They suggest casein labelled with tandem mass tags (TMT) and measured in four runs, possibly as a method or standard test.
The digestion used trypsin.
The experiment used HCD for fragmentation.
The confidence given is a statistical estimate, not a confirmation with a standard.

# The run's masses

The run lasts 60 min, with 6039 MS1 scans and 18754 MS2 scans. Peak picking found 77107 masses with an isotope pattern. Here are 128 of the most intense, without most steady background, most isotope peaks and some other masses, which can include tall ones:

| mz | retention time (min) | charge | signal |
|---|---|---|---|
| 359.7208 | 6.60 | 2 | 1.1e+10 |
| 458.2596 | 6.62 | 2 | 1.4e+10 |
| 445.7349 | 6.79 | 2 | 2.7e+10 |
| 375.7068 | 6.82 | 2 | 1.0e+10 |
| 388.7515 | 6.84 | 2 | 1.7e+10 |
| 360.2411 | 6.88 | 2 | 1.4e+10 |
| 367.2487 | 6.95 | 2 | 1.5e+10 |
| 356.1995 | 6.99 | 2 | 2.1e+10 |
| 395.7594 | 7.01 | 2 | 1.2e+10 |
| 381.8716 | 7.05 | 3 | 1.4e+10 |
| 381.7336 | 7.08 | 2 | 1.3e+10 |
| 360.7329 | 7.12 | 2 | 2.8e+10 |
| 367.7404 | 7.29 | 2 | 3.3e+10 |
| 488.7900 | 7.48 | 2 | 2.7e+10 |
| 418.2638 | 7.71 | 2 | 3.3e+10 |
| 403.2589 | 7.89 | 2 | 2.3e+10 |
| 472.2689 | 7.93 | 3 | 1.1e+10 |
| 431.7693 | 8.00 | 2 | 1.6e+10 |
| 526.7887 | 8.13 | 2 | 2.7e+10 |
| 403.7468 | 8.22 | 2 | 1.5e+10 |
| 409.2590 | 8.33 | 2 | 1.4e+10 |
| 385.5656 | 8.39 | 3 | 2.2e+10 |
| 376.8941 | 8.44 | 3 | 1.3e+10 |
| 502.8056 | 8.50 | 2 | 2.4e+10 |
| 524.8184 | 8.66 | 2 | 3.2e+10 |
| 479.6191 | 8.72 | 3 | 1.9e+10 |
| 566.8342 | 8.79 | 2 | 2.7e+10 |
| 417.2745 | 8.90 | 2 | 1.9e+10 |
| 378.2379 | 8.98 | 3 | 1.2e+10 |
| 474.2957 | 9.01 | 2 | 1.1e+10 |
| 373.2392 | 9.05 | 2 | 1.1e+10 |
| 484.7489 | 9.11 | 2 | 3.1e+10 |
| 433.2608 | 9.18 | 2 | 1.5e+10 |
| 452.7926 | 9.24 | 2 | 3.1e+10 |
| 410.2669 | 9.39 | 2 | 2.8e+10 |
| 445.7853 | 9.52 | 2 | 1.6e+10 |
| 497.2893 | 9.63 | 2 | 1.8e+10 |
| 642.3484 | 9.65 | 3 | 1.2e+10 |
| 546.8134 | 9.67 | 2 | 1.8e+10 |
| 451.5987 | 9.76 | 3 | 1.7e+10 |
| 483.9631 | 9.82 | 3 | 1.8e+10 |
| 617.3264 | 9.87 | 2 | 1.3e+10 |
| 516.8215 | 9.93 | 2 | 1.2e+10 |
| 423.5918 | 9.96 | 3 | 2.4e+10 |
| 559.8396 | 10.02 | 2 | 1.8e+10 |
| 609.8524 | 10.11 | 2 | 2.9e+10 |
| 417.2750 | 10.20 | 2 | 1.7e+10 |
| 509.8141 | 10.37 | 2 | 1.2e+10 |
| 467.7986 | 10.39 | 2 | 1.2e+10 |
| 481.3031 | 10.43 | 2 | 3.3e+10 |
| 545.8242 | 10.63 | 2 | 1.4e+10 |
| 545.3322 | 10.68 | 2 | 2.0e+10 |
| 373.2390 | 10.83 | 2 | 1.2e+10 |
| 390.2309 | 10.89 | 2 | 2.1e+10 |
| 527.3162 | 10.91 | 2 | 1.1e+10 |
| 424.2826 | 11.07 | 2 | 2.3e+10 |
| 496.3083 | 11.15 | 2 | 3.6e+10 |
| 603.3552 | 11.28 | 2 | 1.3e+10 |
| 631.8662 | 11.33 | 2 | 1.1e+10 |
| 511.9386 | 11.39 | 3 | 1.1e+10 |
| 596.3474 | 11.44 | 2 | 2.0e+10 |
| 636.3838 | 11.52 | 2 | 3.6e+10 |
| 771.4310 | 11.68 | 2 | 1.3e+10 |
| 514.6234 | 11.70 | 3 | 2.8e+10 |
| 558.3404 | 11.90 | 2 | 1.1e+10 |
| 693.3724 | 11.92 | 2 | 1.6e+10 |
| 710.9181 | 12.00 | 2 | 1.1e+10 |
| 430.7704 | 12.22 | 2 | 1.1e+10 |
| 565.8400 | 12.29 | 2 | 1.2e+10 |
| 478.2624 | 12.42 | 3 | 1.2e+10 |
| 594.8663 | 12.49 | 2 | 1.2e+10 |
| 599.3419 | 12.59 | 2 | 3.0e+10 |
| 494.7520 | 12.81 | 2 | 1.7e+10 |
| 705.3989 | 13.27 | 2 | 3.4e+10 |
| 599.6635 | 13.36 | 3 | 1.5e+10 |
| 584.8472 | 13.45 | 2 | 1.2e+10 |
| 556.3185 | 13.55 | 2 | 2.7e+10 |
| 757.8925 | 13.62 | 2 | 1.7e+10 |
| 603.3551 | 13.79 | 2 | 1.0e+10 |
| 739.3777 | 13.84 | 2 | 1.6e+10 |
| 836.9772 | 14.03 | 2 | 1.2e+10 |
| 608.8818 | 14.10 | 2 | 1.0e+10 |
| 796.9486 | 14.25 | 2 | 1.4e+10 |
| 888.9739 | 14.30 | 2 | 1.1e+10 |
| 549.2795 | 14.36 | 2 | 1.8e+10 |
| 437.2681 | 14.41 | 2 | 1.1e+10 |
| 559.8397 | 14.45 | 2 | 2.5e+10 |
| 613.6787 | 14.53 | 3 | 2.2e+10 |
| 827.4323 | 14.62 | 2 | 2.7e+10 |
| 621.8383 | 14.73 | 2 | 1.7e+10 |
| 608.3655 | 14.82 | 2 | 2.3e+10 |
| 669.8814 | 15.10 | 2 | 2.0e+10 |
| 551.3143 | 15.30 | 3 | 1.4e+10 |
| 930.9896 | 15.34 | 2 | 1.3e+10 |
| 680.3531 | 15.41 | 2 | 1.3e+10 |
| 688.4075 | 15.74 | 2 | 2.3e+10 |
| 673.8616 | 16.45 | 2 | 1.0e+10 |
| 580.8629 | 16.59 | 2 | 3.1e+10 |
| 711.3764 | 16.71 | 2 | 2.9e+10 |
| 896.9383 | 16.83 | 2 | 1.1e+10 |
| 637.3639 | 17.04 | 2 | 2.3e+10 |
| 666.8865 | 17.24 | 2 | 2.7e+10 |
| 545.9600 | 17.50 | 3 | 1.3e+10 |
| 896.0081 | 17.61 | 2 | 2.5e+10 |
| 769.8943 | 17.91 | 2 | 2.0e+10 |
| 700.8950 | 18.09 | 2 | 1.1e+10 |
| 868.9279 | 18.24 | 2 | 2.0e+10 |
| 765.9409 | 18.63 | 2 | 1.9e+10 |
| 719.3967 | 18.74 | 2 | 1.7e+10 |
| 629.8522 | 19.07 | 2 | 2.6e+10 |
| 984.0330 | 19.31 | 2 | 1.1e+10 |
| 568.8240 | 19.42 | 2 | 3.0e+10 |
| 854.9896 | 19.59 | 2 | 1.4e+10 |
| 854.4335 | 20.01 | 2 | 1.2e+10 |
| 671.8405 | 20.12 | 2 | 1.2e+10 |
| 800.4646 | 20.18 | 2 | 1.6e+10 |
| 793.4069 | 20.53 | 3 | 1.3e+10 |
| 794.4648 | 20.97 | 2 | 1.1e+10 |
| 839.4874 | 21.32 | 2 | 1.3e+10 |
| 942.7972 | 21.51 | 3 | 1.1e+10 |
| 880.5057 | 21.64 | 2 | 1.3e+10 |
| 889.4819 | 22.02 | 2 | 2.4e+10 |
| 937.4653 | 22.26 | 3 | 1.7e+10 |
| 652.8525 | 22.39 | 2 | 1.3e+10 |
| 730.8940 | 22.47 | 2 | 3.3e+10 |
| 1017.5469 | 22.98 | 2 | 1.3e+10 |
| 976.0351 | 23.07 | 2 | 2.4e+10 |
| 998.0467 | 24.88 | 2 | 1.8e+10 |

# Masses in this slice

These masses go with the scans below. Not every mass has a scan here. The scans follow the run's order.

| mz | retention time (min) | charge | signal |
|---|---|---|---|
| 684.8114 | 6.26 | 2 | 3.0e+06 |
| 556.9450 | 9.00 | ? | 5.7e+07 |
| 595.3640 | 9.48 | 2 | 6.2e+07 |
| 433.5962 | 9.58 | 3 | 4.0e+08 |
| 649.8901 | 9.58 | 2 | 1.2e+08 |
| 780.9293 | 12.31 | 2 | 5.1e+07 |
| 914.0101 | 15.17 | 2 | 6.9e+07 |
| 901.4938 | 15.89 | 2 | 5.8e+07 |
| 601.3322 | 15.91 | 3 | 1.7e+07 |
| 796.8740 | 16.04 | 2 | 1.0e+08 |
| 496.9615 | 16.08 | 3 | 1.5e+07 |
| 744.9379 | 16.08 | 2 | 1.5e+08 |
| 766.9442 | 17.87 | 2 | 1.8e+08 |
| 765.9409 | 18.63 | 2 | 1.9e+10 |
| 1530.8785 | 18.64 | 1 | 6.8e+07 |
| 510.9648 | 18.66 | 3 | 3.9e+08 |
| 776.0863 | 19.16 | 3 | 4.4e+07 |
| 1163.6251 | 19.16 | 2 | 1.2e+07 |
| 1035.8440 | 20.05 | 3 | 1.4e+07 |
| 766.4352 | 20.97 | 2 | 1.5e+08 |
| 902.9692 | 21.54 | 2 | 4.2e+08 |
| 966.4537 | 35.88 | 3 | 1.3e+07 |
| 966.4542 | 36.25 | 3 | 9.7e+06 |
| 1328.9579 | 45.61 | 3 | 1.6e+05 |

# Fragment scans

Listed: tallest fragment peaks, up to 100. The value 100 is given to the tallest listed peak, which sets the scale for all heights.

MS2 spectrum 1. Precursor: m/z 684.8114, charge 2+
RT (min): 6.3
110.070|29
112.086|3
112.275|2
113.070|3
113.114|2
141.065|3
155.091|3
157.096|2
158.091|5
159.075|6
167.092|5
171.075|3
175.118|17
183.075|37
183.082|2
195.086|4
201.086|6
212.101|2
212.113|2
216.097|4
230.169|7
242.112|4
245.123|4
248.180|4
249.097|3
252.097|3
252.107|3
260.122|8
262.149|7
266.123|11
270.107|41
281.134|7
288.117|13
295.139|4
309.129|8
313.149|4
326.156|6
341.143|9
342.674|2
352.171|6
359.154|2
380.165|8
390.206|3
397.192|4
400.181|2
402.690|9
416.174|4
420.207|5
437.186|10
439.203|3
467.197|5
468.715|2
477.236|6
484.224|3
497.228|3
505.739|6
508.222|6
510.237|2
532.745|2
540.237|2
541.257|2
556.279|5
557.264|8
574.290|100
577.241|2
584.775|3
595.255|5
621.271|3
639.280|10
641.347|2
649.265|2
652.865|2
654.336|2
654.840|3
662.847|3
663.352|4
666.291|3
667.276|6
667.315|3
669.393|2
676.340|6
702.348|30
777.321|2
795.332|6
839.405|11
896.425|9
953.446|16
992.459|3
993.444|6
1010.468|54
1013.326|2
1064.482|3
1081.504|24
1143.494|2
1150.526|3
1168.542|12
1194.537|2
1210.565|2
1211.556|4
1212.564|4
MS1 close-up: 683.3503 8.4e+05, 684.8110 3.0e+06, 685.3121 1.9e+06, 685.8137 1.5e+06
Peak labels:
110.070 imm. H
112.086 imm. R-NH3
141.065 int. AS-H2O
158.091 y1-NH3
159.075 int. AS
167.092 int. GH-CO
175.118 y1
183.075 b2-H2O
195.086 int. GH
201.086 b2
216.097 int. SQ
245.123 y2-NH3
252.107 int. GGH
260.122 a3
262.149 y2
266.123 int. HQ
270.107 b3-H2O
288.117 b3
295.139 int. QPS-H2O
309.129 int. GGGH
313.149 int. QPS
341.143 b4-H2O
359.154 b4
380.165 int. GGHQ
390.206 y3
400.181 int. PSQS
416.174 b5
420.207 y7++
468.715 y9-NH3++
477.236 y4
497.228 y10-NH3++
505.739 y10++
532.745 y11-NH3++
541.257 y11++
556.279 y5-H2O
557.264 y5-NH3
574.290 y5
584.775 y12++
639.280 a8
649.265 b8-H2O
667.276 b8
702.348 y6
777.321 b9-H2O
795.332 b9
839.405 y7
896.425 y8
953.446 y9
992.459 y10-H2O
993.444 y10-NH3
1010.468 y10
1064.482 y11-NH3
1081.504 y11
1150.526 y12-H2O
1168.542 y12
Best hit: [+42.0106]-SASAGGGHQPSQSR
Est. probability: 99%

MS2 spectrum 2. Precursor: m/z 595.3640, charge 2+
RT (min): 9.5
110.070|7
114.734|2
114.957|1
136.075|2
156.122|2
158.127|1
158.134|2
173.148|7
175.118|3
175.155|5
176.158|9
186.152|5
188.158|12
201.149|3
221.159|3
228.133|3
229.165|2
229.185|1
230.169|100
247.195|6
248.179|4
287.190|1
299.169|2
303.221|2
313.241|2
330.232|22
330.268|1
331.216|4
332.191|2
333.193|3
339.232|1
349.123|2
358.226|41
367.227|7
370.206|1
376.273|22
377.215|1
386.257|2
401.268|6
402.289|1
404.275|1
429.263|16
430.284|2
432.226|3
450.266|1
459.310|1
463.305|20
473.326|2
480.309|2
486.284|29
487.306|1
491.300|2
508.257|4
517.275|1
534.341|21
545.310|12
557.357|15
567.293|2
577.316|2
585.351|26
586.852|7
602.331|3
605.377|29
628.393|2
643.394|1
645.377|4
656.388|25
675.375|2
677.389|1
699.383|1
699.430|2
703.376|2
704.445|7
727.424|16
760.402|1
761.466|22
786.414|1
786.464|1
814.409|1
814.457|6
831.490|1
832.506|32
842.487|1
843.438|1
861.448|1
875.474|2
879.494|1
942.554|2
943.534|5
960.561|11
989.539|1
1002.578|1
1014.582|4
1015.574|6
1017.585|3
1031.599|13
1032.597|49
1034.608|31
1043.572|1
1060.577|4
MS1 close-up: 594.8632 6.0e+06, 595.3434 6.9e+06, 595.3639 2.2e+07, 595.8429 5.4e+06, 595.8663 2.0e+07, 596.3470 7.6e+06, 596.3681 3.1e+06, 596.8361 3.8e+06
Peak labels:
228.133 int. AGV
230.169 intact tag
299.169 int. AGVA
330.232 a1
358.226 b1
376.273 y1
401.268 a2
429.263 b2
463.305 y2
486.284 b3
534.341 y3
557.357 a4
585.351 b4
586.852 p-NH3++
605.377 y4
628.393 a5
656.388 b5
699.430 a6
704.445 y5
727.424 b6
761.466 y6
786.464 a7
814.457 b7
832.506 y7
Best hit: [+229.1629]-QAGVAASK[+229.1629]
Est. probability: 99%

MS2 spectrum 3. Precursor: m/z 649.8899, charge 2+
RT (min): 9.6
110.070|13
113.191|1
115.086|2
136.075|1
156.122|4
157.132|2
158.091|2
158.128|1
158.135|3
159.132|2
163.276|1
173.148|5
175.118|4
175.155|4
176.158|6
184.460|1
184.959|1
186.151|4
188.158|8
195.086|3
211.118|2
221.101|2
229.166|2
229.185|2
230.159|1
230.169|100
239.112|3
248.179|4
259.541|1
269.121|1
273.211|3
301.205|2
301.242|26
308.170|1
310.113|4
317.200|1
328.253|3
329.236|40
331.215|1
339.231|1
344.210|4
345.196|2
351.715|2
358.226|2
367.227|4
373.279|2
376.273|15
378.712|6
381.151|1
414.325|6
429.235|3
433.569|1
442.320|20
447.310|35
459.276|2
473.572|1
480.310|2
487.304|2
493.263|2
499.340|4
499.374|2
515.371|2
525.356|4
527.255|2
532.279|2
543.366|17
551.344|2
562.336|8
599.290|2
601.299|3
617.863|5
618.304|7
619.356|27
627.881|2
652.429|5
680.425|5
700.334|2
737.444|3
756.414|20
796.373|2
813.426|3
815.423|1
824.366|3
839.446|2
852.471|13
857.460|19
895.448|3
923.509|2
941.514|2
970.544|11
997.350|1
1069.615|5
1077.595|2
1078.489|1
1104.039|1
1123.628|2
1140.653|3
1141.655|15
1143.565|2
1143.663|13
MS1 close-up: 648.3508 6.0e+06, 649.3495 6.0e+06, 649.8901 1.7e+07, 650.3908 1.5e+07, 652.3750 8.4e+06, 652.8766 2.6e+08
Peak labels:
110.070 imm. H
195.086 int. HG
211.118 int. TH-CO
221.101 int. TH-H2O
230.169 intact tag
239.112 int. TH
301.242 a1
310.113 int. HGD
329.236 b1
376.273 y1
378.712 y5++
381.151 int. HGDA
414.325 a2
429.235 y6++
442.320 b2
447.310 y2
515.371 a3
525.356 b3-H2O
543.366 b3
562.336 y3
619.356 y4
652.429 a4
680.425 b4
737.444 b5
756.414 y5
839.446 y6-H2O
852.471 b6
857.460 y6
923.509 b7
970.544 y7
Best hit: [+229.1629]-VITHGDAK[+229.1629]
Est. probability: 99%

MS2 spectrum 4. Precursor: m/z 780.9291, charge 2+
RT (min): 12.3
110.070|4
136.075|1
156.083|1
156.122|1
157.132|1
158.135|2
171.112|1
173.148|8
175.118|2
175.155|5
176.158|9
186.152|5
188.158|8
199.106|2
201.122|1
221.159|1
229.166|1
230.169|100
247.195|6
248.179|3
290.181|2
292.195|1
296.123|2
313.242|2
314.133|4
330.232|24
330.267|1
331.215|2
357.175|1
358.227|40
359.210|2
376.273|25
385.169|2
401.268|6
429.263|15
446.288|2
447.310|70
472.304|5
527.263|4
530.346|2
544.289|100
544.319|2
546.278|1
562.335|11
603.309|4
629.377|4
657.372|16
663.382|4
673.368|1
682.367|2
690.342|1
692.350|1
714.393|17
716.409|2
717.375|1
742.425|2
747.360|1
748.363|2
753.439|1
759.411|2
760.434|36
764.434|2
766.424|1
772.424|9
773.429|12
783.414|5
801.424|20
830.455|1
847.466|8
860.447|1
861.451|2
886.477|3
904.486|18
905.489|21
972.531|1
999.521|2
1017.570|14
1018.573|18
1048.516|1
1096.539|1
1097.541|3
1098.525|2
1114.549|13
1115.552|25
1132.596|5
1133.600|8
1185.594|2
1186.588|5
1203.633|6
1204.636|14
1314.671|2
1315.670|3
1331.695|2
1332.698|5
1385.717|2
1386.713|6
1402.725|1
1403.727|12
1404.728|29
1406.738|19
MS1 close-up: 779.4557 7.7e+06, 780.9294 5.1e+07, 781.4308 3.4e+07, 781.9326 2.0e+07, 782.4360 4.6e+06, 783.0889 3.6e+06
Peak labels:
171.112 int. IG
199.106 int. PT
230.169 intact tag
296.123 int. PTN[+0.9840]-H2O
314.133 int. PTN[+0.9840]
330.232 a1
357.175 int. ADIG
358.227 b1
376.273 y1
385.169 int. PTN[+0.9840]A
401.268 a2
429.263 b2
447.310 y2
527.263 b3-NH3
544.289 b3
562.335 y3
629.377 a4
657.372 b4
663.382 y4
714.393 b5
742.425 y5-H2O
760.434 y5
773.429 a6
783.414 b6-H2O
801.424 b6
847.466 y6
886.477 y7-H2O
904.486 y7
905.489 y7 isotope
999.521 b8
1017.570 y8
1096.539 b9-H2O
1114.549 b9
1132.596 y9
1185.594 b10
1203.633 y10
Best hit: [+229.1629]-QADIGSPTN[+0.9840]AK[+229.1629]
Est. probability: 99%

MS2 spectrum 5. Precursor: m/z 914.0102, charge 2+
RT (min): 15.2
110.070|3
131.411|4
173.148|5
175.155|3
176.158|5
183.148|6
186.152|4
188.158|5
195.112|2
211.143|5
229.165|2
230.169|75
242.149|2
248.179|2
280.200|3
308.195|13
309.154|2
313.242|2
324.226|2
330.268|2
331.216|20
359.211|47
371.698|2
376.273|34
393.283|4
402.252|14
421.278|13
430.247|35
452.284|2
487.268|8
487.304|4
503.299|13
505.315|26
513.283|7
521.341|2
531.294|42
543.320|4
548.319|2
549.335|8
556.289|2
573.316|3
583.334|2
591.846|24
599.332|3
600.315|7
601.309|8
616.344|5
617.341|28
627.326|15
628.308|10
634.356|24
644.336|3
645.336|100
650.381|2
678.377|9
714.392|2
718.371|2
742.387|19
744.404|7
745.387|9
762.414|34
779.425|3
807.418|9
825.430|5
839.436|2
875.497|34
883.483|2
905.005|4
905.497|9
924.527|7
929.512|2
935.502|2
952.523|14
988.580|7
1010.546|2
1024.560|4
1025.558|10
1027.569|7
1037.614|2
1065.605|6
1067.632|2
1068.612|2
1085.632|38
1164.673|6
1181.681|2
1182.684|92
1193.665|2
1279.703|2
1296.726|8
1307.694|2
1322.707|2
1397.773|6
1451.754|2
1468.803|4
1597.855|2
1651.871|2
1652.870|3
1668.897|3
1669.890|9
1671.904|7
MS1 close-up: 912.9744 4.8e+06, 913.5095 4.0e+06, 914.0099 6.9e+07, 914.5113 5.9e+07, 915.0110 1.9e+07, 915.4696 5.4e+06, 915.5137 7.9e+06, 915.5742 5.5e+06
Peak labels:
183.148 int. PI-CO
195.112 int. PP
211.143 int. PI
230.169 intact tag
242.149 int. IQ
308.195 int. PPI
309.154 int. NPP
324.226 int. PII
331.216 a1
359.211 b1
376.273 y1
402.252 a2
421.278 int. PPII
430.247 b2
452.284 int. PIIQ
487.304 y2-H2O
503.299 a3
505.315 y2
513.283 b3-H2O
531.294 b3
543.320 y7++
549.335 int. PPIIQ
583.334 y8-NH3++
591.846 y8++
616.344 y3-H2O
617.341 a4
627.326 b4-H2O
628.308 b4-NH3
634.356 y3
645.336 b4
678.377 int. PPIIQE
714.392 a5
742.387 b5
744.404 y4-H2O
745.387 y4-NH3
762.414 y4
839.436 b6
875.497 y5
905.005 p-H2O++
905.497 p-NH3++
924.527 a7
935.502 b7-NH3
952.523 b7
988.580 y6
1037.614 a8
1065.605 b8
1068.612 y7-NH3
1085.632 y7
1164.673 y8-H2O
1182.684 y8
1193.665 b9
1279.703 y9-NH3
1296.726 y9
1322.707 b10
1397.773 y10
1451.754 b11
1468.803 y11
Best hit: [+229.1629]-EATNPPIIQEEK[+229.1629]
Est. probability: 99%

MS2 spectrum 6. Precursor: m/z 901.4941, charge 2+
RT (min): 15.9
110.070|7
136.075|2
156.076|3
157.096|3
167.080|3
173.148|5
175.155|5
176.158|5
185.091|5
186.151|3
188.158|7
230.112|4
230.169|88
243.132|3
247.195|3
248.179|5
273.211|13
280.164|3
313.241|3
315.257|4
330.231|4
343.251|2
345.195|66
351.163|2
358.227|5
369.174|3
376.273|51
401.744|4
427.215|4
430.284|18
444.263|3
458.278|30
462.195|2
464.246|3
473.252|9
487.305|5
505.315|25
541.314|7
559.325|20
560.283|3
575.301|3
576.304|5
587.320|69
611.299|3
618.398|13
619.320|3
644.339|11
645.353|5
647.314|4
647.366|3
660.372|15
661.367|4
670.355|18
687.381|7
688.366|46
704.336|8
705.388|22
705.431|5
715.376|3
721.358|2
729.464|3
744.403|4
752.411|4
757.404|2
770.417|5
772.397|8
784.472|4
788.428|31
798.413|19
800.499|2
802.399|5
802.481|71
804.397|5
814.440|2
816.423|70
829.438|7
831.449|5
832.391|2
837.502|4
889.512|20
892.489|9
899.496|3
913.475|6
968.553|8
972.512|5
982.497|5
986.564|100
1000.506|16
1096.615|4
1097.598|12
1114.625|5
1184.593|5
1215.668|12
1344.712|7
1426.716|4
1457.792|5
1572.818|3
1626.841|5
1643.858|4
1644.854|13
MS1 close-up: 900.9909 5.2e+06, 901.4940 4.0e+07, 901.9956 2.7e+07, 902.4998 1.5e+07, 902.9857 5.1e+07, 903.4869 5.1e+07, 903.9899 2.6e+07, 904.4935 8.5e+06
Peak labels:
157.096 int. PS-CO
167.080 int. PS-H2O
185.091 int. PS
230.112 int. TQ
230.169 intact tag
243.132 int. LE
345.195 b1
369.174 int. PSPS
376.273 y1
427.215 int. PSLE
430.284 a2
458.278 b2
487.305 y2-H2O
505.315 y2
559.325 a3
587.320 b3
611.299 int. PSPSLE
618.398 y3
660.372 a4
670.355 b4-H2O
688.366 b4
705.431 y4
784.472 y5-H2O
788.428 a5
798.413 b5-H2O
802.481 y5
816.423 b5
889.512 y6
892.489 p-H2O++
913.475 b6
968.553 y7-H2O
972.512 a7
982.497 b7-H2O
986.564 y7
1000.506 b7
1096.615 y8-H2O
1097.598 y8-NH3
1114.625 y8
1184.593 b9
1215.668 y9
1344.712 y10
1426.716 b11
1457.792 y11
Best hit: [+229.1629]-DLETQPSPSLEK[+229.1629]
Est. probability: 99%

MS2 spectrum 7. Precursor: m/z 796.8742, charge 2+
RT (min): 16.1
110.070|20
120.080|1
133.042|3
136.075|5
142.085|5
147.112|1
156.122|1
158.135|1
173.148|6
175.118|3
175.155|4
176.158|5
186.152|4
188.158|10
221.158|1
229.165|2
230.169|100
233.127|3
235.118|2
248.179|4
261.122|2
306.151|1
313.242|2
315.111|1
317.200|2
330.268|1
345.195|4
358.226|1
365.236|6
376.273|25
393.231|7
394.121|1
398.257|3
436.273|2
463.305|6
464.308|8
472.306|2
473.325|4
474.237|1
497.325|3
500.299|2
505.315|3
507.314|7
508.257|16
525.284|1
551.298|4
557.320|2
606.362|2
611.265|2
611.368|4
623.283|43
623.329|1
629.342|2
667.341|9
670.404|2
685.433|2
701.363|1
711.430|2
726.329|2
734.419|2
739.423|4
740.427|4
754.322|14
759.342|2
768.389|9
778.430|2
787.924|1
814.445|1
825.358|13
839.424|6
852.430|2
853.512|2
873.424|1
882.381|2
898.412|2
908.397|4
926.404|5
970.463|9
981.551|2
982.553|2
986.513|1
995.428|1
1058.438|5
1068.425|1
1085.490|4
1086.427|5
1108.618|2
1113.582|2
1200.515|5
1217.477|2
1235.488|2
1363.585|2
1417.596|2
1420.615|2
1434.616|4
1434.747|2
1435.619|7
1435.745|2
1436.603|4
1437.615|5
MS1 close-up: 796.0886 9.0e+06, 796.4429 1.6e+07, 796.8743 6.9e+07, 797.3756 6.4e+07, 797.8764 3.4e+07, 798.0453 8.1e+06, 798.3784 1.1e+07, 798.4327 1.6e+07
Peak labels:
133.042 imm. C(cam)
136.075 imm. Y
230.169 intact tag
365.236 a1
376.273 y1
393.231 b1
507.314 y2
508.257 b2
623.283 b3
667.341 y3
726.329 a4
754.322 b4
768.389 y4
825.358 b5
839.424 y5
898.412 a6
908.397 b6-H2O
926.404 b6
970.463 y6
1058.438 a7
1068.425 b7-H2O
1085.490 y7
1086.427 b7
1200.515 y8
1217.477 b8
Best hit: [+229.1629]-YDDMATC[+57.0215]MK[+229.1629]
Est. probability: 99%

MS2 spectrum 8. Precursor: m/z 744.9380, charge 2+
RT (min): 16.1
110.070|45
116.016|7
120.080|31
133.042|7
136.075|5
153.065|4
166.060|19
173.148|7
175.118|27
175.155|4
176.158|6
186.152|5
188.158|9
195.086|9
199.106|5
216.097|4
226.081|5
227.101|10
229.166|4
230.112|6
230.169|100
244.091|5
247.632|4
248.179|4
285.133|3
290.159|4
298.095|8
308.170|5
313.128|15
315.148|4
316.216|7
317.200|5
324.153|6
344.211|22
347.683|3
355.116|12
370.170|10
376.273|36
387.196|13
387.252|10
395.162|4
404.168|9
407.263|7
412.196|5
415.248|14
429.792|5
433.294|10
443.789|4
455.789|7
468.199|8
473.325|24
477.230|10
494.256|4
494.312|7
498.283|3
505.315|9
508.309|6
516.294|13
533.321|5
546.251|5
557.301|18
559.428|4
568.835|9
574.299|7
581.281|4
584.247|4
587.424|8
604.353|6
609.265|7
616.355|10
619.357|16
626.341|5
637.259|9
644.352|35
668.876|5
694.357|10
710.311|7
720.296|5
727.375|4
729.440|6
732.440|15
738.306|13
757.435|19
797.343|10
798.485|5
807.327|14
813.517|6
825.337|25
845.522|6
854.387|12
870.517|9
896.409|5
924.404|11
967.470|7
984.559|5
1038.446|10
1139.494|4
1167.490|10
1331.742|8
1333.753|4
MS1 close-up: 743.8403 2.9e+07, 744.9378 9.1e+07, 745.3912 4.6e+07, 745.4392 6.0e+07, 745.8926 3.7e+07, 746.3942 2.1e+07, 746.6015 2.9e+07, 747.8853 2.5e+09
Peak labels:
230.169 intact tag
316.216 a1
344.211 b1
376.273 y1
387.252 a2
415.248 b2
498.283 b3-H2O
505.315 y2
516.294 b3
616.355 a4
619.357 y3
626.341 b4-H2O
644.352 b4
729.440 a5
732.440 y4
757.435 b5
845.522 y5
870.517 b6
984.559 b7
Best hit: [+229.1629]-NATQILNEK[+229.1629]
Est. probability: 99%

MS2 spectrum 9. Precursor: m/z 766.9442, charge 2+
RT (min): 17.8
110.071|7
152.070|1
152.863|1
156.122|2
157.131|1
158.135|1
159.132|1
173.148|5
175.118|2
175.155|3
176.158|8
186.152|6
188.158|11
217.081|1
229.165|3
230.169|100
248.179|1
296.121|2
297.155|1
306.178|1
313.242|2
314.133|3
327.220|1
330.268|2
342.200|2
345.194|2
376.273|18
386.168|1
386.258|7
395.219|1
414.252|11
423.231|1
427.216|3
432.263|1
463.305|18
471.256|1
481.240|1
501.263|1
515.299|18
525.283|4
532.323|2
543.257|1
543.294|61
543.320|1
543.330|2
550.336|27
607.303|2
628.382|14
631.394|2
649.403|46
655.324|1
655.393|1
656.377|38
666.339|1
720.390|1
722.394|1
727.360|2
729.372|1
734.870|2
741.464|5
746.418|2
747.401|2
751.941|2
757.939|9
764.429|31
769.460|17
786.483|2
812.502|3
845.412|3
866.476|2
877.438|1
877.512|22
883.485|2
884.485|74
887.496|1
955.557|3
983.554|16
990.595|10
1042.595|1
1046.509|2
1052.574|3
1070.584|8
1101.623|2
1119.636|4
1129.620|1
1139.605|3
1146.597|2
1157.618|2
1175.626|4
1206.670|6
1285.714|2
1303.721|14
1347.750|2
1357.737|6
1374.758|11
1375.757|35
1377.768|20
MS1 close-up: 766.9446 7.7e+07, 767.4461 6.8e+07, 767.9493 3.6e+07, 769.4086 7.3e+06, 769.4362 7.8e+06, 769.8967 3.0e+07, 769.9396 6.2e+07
Peak labels:
217.081 int. SE
230.169 intact tag
327.220 b1
342.200 int. IID
376.273 y1
386.258 a2
414.252 b2
463.305 y2
515.299 a3
525.283 b3-H2O
532.323 y3-H2O
543.294 b3
550.336 y3
628.382 a4
631.394 y4-H2O
649.403 y4
656.377 b4
741.464 a5
746.418 y5-H2O
747.401 y5-NH3
757.939 p-H2O++
764.429 y5
769.460 b5
866.476 b6-H2O
877.512 y6
884.485 b6
955.557 a7
983.554 b7
990.595 y7
1042.595 a8
1052.574 b8-H2O
1070.584 b8
1101.623 y8-H2O
1119.636 y8
1129.620 a9
1139.605 b9-H2O
1157.618 b9
1206.670 y9
Best hit: [+229.1629]-PSEIIDVSSK[+229.1629]
Est. probability: 99%

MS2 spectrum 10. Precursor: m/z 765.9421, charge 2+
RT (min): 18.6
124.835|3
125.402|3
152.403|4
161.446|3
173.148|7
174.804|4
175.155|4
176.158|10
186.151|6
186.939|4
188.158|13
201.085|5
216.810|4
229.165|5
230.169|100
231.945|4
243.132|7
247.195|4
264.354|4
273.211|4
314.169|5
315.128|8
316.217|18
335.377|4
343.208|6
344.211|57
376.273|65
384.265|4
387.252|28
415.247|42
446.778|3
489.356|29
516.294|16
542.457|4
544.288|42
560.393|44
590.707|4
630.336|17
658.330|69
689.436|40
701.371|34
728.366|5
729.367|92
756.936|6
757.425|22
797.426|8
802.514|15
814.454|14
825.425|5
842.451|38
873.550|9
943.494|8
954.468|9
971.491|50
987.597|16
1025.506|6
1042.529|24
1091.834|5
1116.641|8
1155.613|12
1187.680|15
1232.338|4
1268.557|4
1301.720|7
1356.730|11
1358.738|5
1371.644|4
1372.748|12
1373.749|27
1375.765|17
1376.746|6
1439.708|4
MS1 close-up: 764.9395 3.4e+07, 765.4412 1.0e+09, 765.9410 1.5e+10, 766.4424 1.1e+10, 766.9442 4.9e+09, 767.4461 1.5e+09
Peak labels:
201.085 int. AE
230.169 intact tag
243.132 int. IE
314.169 int. AIE
315.128 int. AEN
316.217 a1
344.211 b1
376.273 y1
387.252 a2
415.247 b2
489.356 y2
516.294 a3
544.288 b3
560.393 y3
630.336 a4
658.330 b4
689.436 y4
701.371 a5
729.367 b5
756.936 p-H2O++
757.425 p-NH3++
802.514 y5
814.454 a6
825.425 b6-NH3
842.451 b6
873.550 y6
943.494 a7
954.468 b7-NH3
971.491 b7
987.597 y7
1025.506 b8-NH3
1042.529 b8
1116.641 y8
1155.613 b9
1187.680 y9
Best hit: [+229.1629]-NAENAIEALK[+229.1629]
Est. probability: 99%

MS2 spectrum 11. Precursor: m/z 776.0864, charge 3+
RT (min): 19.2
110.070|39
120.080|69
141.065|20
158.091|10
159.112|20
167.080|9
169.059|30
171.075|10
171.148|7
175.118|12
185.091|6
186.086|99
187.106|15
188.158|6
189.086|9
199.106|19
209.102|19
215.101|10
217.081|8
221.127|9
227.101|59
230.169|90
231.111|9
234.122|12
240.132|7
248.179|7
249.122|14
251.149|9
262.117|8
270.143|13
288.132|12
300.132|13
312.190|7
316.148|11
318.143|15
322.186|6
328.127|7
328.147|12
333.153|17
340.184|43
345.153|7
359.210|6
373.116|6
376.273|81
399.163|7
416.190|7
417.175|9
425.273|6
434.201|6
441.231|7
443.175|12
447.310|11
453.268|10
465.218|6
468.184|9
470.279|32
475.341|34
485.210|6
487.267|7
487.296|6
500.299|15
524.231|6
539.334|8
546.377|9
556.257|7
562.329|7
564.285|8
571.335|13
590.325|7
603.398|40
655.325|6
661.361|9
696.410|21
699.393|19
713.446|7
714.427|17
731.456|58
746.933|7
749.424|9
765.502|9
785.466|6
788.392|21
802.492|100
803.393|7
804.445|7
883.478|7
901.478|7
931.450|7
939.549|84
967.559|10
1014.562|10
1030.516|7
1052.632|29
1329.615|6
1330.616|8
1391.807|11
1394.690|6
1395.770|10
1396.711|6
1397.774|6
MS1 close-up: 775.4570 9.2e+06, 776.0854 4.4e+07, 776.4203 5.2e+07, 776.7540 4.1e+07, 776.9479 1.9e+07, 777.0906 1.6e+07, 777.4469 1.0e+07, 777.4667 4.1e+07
Peak labels:
110.070 imm. H
120.080 imm. F
158.091 a2
159.112 int. SV-CO
169.059 b2-NH3
171.075 int. TS-H2O
186.086 b2
187.106 int. SV
189.086 int. TS
199.106 int. TP
209.102 int. HA
215.101 int. VD
217.081 int. DT
221.127 int. FT-CO
227.101 int. PE
230.169 intact tag
231.111 int. FT-H2O
234.122 int. NF-CO
249.122 int. FT
251.149 int. IH
262.117 int. NF
316.148 int. VDT
322.186 int. IHA
328.147 int. TPE
333.153 b3
340.184 int. PEI
376.273 y1
416.190 b4-H2O
417.175 b4-NH3
434.201 b4
441.231 int. TPEI
443.175 int. DTPE
453.268 int. PEII
465.218 int. HAQQ
470.279 y6++
475.341 y2
590.325 int. PEIIH
603.398 y3
661.361 int. PEIIHA
696.410 y10++
713.446 y4-H2O
714.427 y4-NH3
731.456 y4
746.933 y11++
785.466 y5-NH3
802.492 y5
804.445 y12++
939.549 y6
1052.632 y7
1391.807 y10
Best hit: ANFTSVVDTPEIIHAQQVK[+229.1629]
Est. probability: 99%

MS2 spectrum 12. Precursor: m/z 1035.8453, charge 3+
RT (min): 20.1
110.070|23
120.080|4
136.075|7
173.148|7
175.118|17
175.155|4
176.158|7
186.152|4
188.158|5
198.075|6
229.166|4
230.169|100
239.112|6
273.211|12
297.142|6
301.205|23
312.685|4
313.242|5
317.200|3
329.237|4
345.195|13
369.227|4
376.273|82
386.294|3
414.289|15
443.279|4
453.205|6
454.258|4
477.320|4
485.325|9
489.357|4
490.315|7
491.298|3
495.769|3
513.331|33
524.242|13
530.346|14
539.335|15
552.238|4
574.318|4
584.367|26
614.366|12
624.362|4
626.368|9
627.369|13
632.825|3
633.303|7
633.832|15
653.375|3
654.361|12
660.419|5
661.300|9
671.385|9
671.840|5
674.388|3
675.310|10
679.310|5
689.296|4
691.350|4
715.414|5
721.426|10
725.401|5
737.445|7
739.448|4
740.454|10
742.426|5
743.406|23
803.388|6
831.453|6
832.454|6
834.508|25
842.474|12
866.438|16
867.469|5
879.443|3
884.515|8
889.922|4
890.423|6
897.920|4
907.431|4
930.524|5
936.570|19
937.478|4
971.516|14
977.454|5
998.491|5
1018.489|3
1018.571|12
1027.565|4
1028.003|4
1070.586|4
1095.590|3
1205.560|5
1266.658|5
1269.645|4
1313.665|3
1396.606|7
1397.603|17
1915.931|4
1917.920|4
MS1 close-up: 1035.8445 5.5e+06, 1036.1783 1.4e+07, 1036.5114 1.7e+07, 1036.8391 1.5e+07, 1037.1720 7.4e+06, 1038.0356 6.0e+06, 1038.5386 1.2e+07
Peak labels:
110.070 imm. H
136.075 imm. Y
230.169 intact tag
317.200 b1
376.273 y1
489.357 y2
831.453 b7
832.454 b7 isotope
930.524 b8
1027.565 b9
1205.560 y8-H2O
Best hit: [+229.1629]-SIMAAAGVPVVEGYHGNDQSDEC[+57.0215]LK[+229.1629]
Est. probability: 90%

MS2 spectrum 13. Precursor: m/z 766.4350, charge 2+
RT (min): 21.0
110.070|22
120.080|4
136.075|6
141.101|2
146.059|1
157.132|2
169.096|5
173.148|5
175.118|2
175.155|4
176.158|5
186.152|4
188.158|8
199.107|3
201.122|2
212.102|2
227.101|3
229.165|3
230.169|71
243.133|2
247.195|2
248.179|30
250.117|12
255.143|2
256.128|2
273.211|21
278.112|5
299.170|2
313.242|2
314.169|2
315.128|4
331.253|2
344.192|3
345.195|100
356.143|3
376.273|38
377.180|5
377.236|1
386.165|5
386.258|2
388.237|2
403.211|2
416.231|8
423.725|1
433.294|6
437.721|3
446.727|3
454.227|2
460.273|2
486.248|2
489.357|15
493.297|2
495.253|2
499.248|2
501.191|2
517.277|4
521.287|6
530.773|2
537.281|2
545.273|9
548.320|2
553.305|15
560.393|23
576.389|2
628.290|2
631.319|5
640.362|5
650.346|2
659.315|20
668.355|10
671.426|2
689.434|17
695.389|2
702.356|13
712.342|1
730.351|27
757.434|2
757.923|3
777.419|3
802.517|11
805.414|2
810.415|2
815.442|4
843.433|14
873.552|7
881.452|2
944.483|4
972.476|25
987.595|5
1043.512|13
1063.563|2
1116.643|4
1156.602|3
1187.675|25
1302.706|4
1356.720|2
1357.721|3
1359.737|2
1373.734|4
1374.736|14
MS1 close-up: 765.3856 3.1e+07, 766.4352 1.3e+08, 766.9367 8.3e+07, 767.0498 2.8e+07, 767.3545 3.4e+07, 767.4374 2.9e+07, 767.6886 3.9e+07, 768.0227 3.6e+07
Compared with scan 10, this peptide measures about 0.99 Da heavier. The peaks in common include that scan's y2, y3, y4, y5, y6, y7, y8 and y9. Moved by the same mass: scan 10's b1 to 345.195, b2 to 416.231, b3 to 545.273, b4 to 659.315, b5 to 730.351.
Peak labels:
230.169 intact tag
243.133 int. IE
299.170 int. NAI
314.169 int. AIE
315.128 int. AEN
345.195 b1
376.273 y1
386.165 int. AENA
388.237 a2
416.231 b2
489.357 y2
517.277 a3
545.273 b3
560.393 y3
631.319 a4
659.315 b4
671.426 y4-H2O
689.434 y4
702.356 a5
712.342 b5-H2O
730.351 b5
757.434 p-H2O++
757.923 p-NH3++
802.517 y5
815.442 a6
843.433 b6
873.552 y6
944.483 a7
972.476 b7
987.595 y7
1043.512 b8
1116.643 y8
1156.602 b9
1187.675 y9
Best hit: [+229.1629]-N[+0.9840]AENAIEALK[+229.1629]
Est. probability: 99%

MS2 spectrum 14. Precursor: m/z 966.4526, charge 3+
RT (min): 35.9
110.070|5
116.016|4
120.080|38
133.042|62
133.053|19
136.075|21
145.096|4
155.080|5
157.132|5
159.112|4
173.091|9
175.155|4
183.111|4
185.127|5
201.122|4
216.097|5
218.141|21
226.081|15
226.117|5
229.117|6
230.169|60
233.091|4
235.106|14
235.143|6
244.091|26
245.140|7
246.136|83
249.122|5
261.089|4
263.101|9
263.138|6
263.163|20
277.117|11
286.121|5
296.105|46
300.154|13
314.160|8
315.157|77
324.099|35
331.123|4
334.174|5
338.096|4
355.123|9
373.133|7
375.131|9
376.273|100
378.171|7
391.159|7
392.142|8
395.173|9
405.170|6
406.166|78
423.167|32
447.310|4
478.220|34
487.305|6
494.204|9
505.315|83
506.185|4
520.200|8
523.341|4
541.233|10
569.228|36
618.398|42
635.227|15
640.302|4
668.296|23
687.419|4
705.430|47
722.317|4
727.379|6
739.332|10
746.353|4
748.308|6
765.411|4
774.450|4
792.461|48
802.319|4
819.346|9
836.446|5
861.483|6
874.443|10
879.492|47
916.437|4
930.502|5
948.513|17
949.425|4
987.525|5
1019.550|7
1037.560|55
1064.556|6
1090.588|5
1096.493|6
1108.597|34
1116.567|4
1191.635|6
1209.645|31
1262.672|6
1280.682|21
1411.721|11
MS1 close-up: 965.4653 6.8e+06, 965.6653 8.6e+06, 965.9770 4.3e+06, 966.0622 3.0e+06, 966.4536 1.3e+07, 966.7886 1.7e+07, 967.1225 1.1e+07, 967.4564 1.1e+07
Peak labels:
120.080 imm. F
133.042 imm. C(cam)
136.075 imm. Y
230.169 intact tag
300.154 int. ALD
334.174 int. YVA
355.123 int. ENE-H2O
373.133 int. ENE
376.273 y1
391.159 int. FEN
392.142 int. DFE
487.305 y2-H2O
505.315 y2
506.185 int. DFEN
520.200 int. FENE
618.398 y3
687.419 y4-H2O
705.430 y4
774.450 y5-H2O
792.461 y5
836.446 b5
861.483 y6-H2O
879.492 y6
948.513 y7-H2O
1019.550 y8-H2O
1037.560 y8
1090.588 y9-H2O
1108.597 y9
1191.635 y10-H2O
1209.645 y10
1262.672 y11-H2O
1280.682 y11
Best hit: [+229.1629]-C[+57.0215]YVALDFENEM[+15.9949]ATAASSSSLEK[+229.1629]
Est. probability: 90%

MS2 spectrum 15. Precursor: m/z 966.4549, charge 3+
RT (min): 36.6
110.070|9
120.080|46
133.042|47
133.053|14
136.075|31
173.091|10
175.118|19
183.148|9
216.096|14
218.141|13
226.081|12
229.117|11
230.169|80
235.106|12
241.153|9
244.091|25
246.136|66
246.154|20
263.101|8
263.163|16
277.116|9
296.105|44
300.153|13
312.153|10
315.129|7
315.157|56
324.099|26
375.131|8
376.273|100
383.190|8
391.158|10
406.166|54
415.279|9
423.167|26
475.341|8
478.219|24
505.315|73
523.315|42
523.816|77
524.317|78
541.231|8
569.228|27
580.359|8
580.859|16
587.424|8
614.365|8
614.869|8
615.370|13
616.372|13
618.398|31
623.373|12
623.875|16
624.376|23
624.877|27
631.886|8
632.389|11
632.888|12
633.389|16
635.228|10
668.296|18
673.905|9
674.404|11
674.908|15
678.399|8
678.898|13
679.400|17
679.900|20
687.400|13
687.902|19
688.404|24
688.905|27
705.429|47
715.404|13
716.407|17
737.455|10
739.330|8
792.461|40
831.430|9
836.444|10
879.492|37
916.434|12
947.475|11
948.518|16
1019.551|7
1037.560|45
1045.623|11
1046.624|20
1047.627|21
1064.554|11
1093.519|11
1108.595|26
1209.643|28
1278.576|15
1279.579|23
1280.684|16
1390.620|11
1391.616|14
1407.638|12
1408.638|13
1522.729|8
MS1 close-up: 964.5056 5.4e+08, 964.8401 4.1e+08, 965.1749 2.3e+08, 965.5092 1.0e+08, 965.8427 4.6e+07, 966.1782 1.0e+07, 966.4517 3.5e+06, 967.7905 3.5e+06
The same precursor as scan 14. The peaks in common include that scan's y3, y4, y5, y6, y8, y9, y10 and y11.
Peak labels:
120.080 imm. F
133.042 imm. C(cam)
136.075 imm. Y
230.169 intact tag
300.153 int. ALD
376.273 y1
391.158 int. FEN
505.315 y2
618.398 y3
688.404 y4-NH3
705.429 y4
792.461 y5
836.444 b5
879.492 y6
948.518 y7-H2O
1019.551 y8-H2O
1037.560 y8
1108.595 y9
1209.643 y10
1280.684 y11
Best hit: [+229.1629]-C[+57.0215]YVALDFENEM[+15.9949]ATAASSSSLEK[+229.1629]
Est. probability: 90%

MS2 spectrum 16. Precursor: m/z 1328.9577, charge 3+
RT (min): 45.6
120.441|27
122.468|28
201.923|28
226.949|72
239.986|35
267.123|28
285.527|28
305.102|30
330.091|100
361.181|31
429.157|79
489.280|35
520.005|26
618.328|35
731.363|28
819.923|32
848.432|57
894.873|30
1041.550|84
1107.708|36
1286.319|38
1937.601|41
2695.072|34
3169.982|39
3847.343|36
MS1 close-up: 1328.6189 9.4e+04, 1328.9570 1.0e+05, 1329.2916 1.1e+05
Peak labels: nothing assigned
Best hit: unassigned

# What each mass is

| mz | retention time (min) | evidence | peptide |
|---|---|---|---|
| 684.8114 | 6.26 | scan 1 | [+42.0106]-SASAGGGHQPSQSR |
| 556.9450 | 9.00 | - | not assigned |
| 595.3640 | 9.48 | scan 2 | [+229.1629]-QAGVAASK[+229.1629] |
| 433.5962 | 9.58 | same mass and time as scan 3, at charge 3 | [+229.1629]-VITHGDAK[+229.1629] |
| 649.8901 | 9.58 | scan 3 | [+229.1629]-VITHGDAK[+229.1629] |
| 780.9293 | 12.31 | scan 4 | [+229.1629]-QADIGSPTN[+0.9840]AK[+229.1629] |
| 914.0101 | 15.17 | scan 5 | [+229.1629]-EATNPPIIQEEK[+229.1629] |
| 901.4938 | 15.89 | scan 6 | [+229.1629]-DLETQPSPSLEK[+229.1629] |
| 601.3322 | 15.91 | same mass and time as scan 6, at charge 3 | [+229.1629]-DLETQPSPSLEK[+229.1629] |
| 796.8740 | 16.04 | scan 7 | [+229.1629]-YDDMATC[+57.0215]MK[+229.1629] |
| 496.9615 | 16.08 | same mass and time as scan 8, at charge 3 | [+229.1629]-NATQILNEK[+229.1629] |
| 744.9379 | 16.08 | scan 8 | [+229.1629]-NATQILNEK[+229.1629] |
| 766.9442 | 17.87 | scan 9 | [+229.1629]-PSEIIDVSSK[+229.1629] |
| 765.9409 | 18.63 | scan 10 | [+229.1629]-NAENAIEALK[+229.1629] |
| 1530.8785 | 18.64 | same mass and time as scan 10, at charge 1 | [+229.1629]-NAENAIEALK[+229.1629] |
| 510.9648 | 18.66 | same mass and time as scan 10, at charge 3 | [+229.1629]-NAENAIEALK[+229.1629] |
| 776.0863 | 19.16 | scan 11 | ANFTSVVDTPEIIHAQQVK[+229.1629] |
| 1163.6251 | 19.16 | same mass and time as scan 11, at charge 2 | ANFTSVVDTPEIIHAQQVK[+229.1629] |
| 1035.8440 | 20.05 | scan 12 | [+229.1629]-SIMAAAGVPVVEGYHGNDQSDEC[+57.0215]LK[+229.1629] |
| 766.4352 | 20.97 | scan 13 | [+229.1629]-N[+0.9840]AENAIEALK[+229.1629] |
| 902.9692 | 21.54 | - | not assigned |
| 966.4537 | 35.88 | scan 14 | [+229.1629]-C[+57.0215]YVALDFENEM[+15.9949]ATAASSSSLEK[+229.1629] |
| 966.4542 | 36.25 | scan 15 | [+229.1629]-C[+57.0215]YVALDFENEM[+15.9949]ATAASSSSLEK[+229.1629] |
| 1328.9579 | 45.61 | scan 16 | not assigned |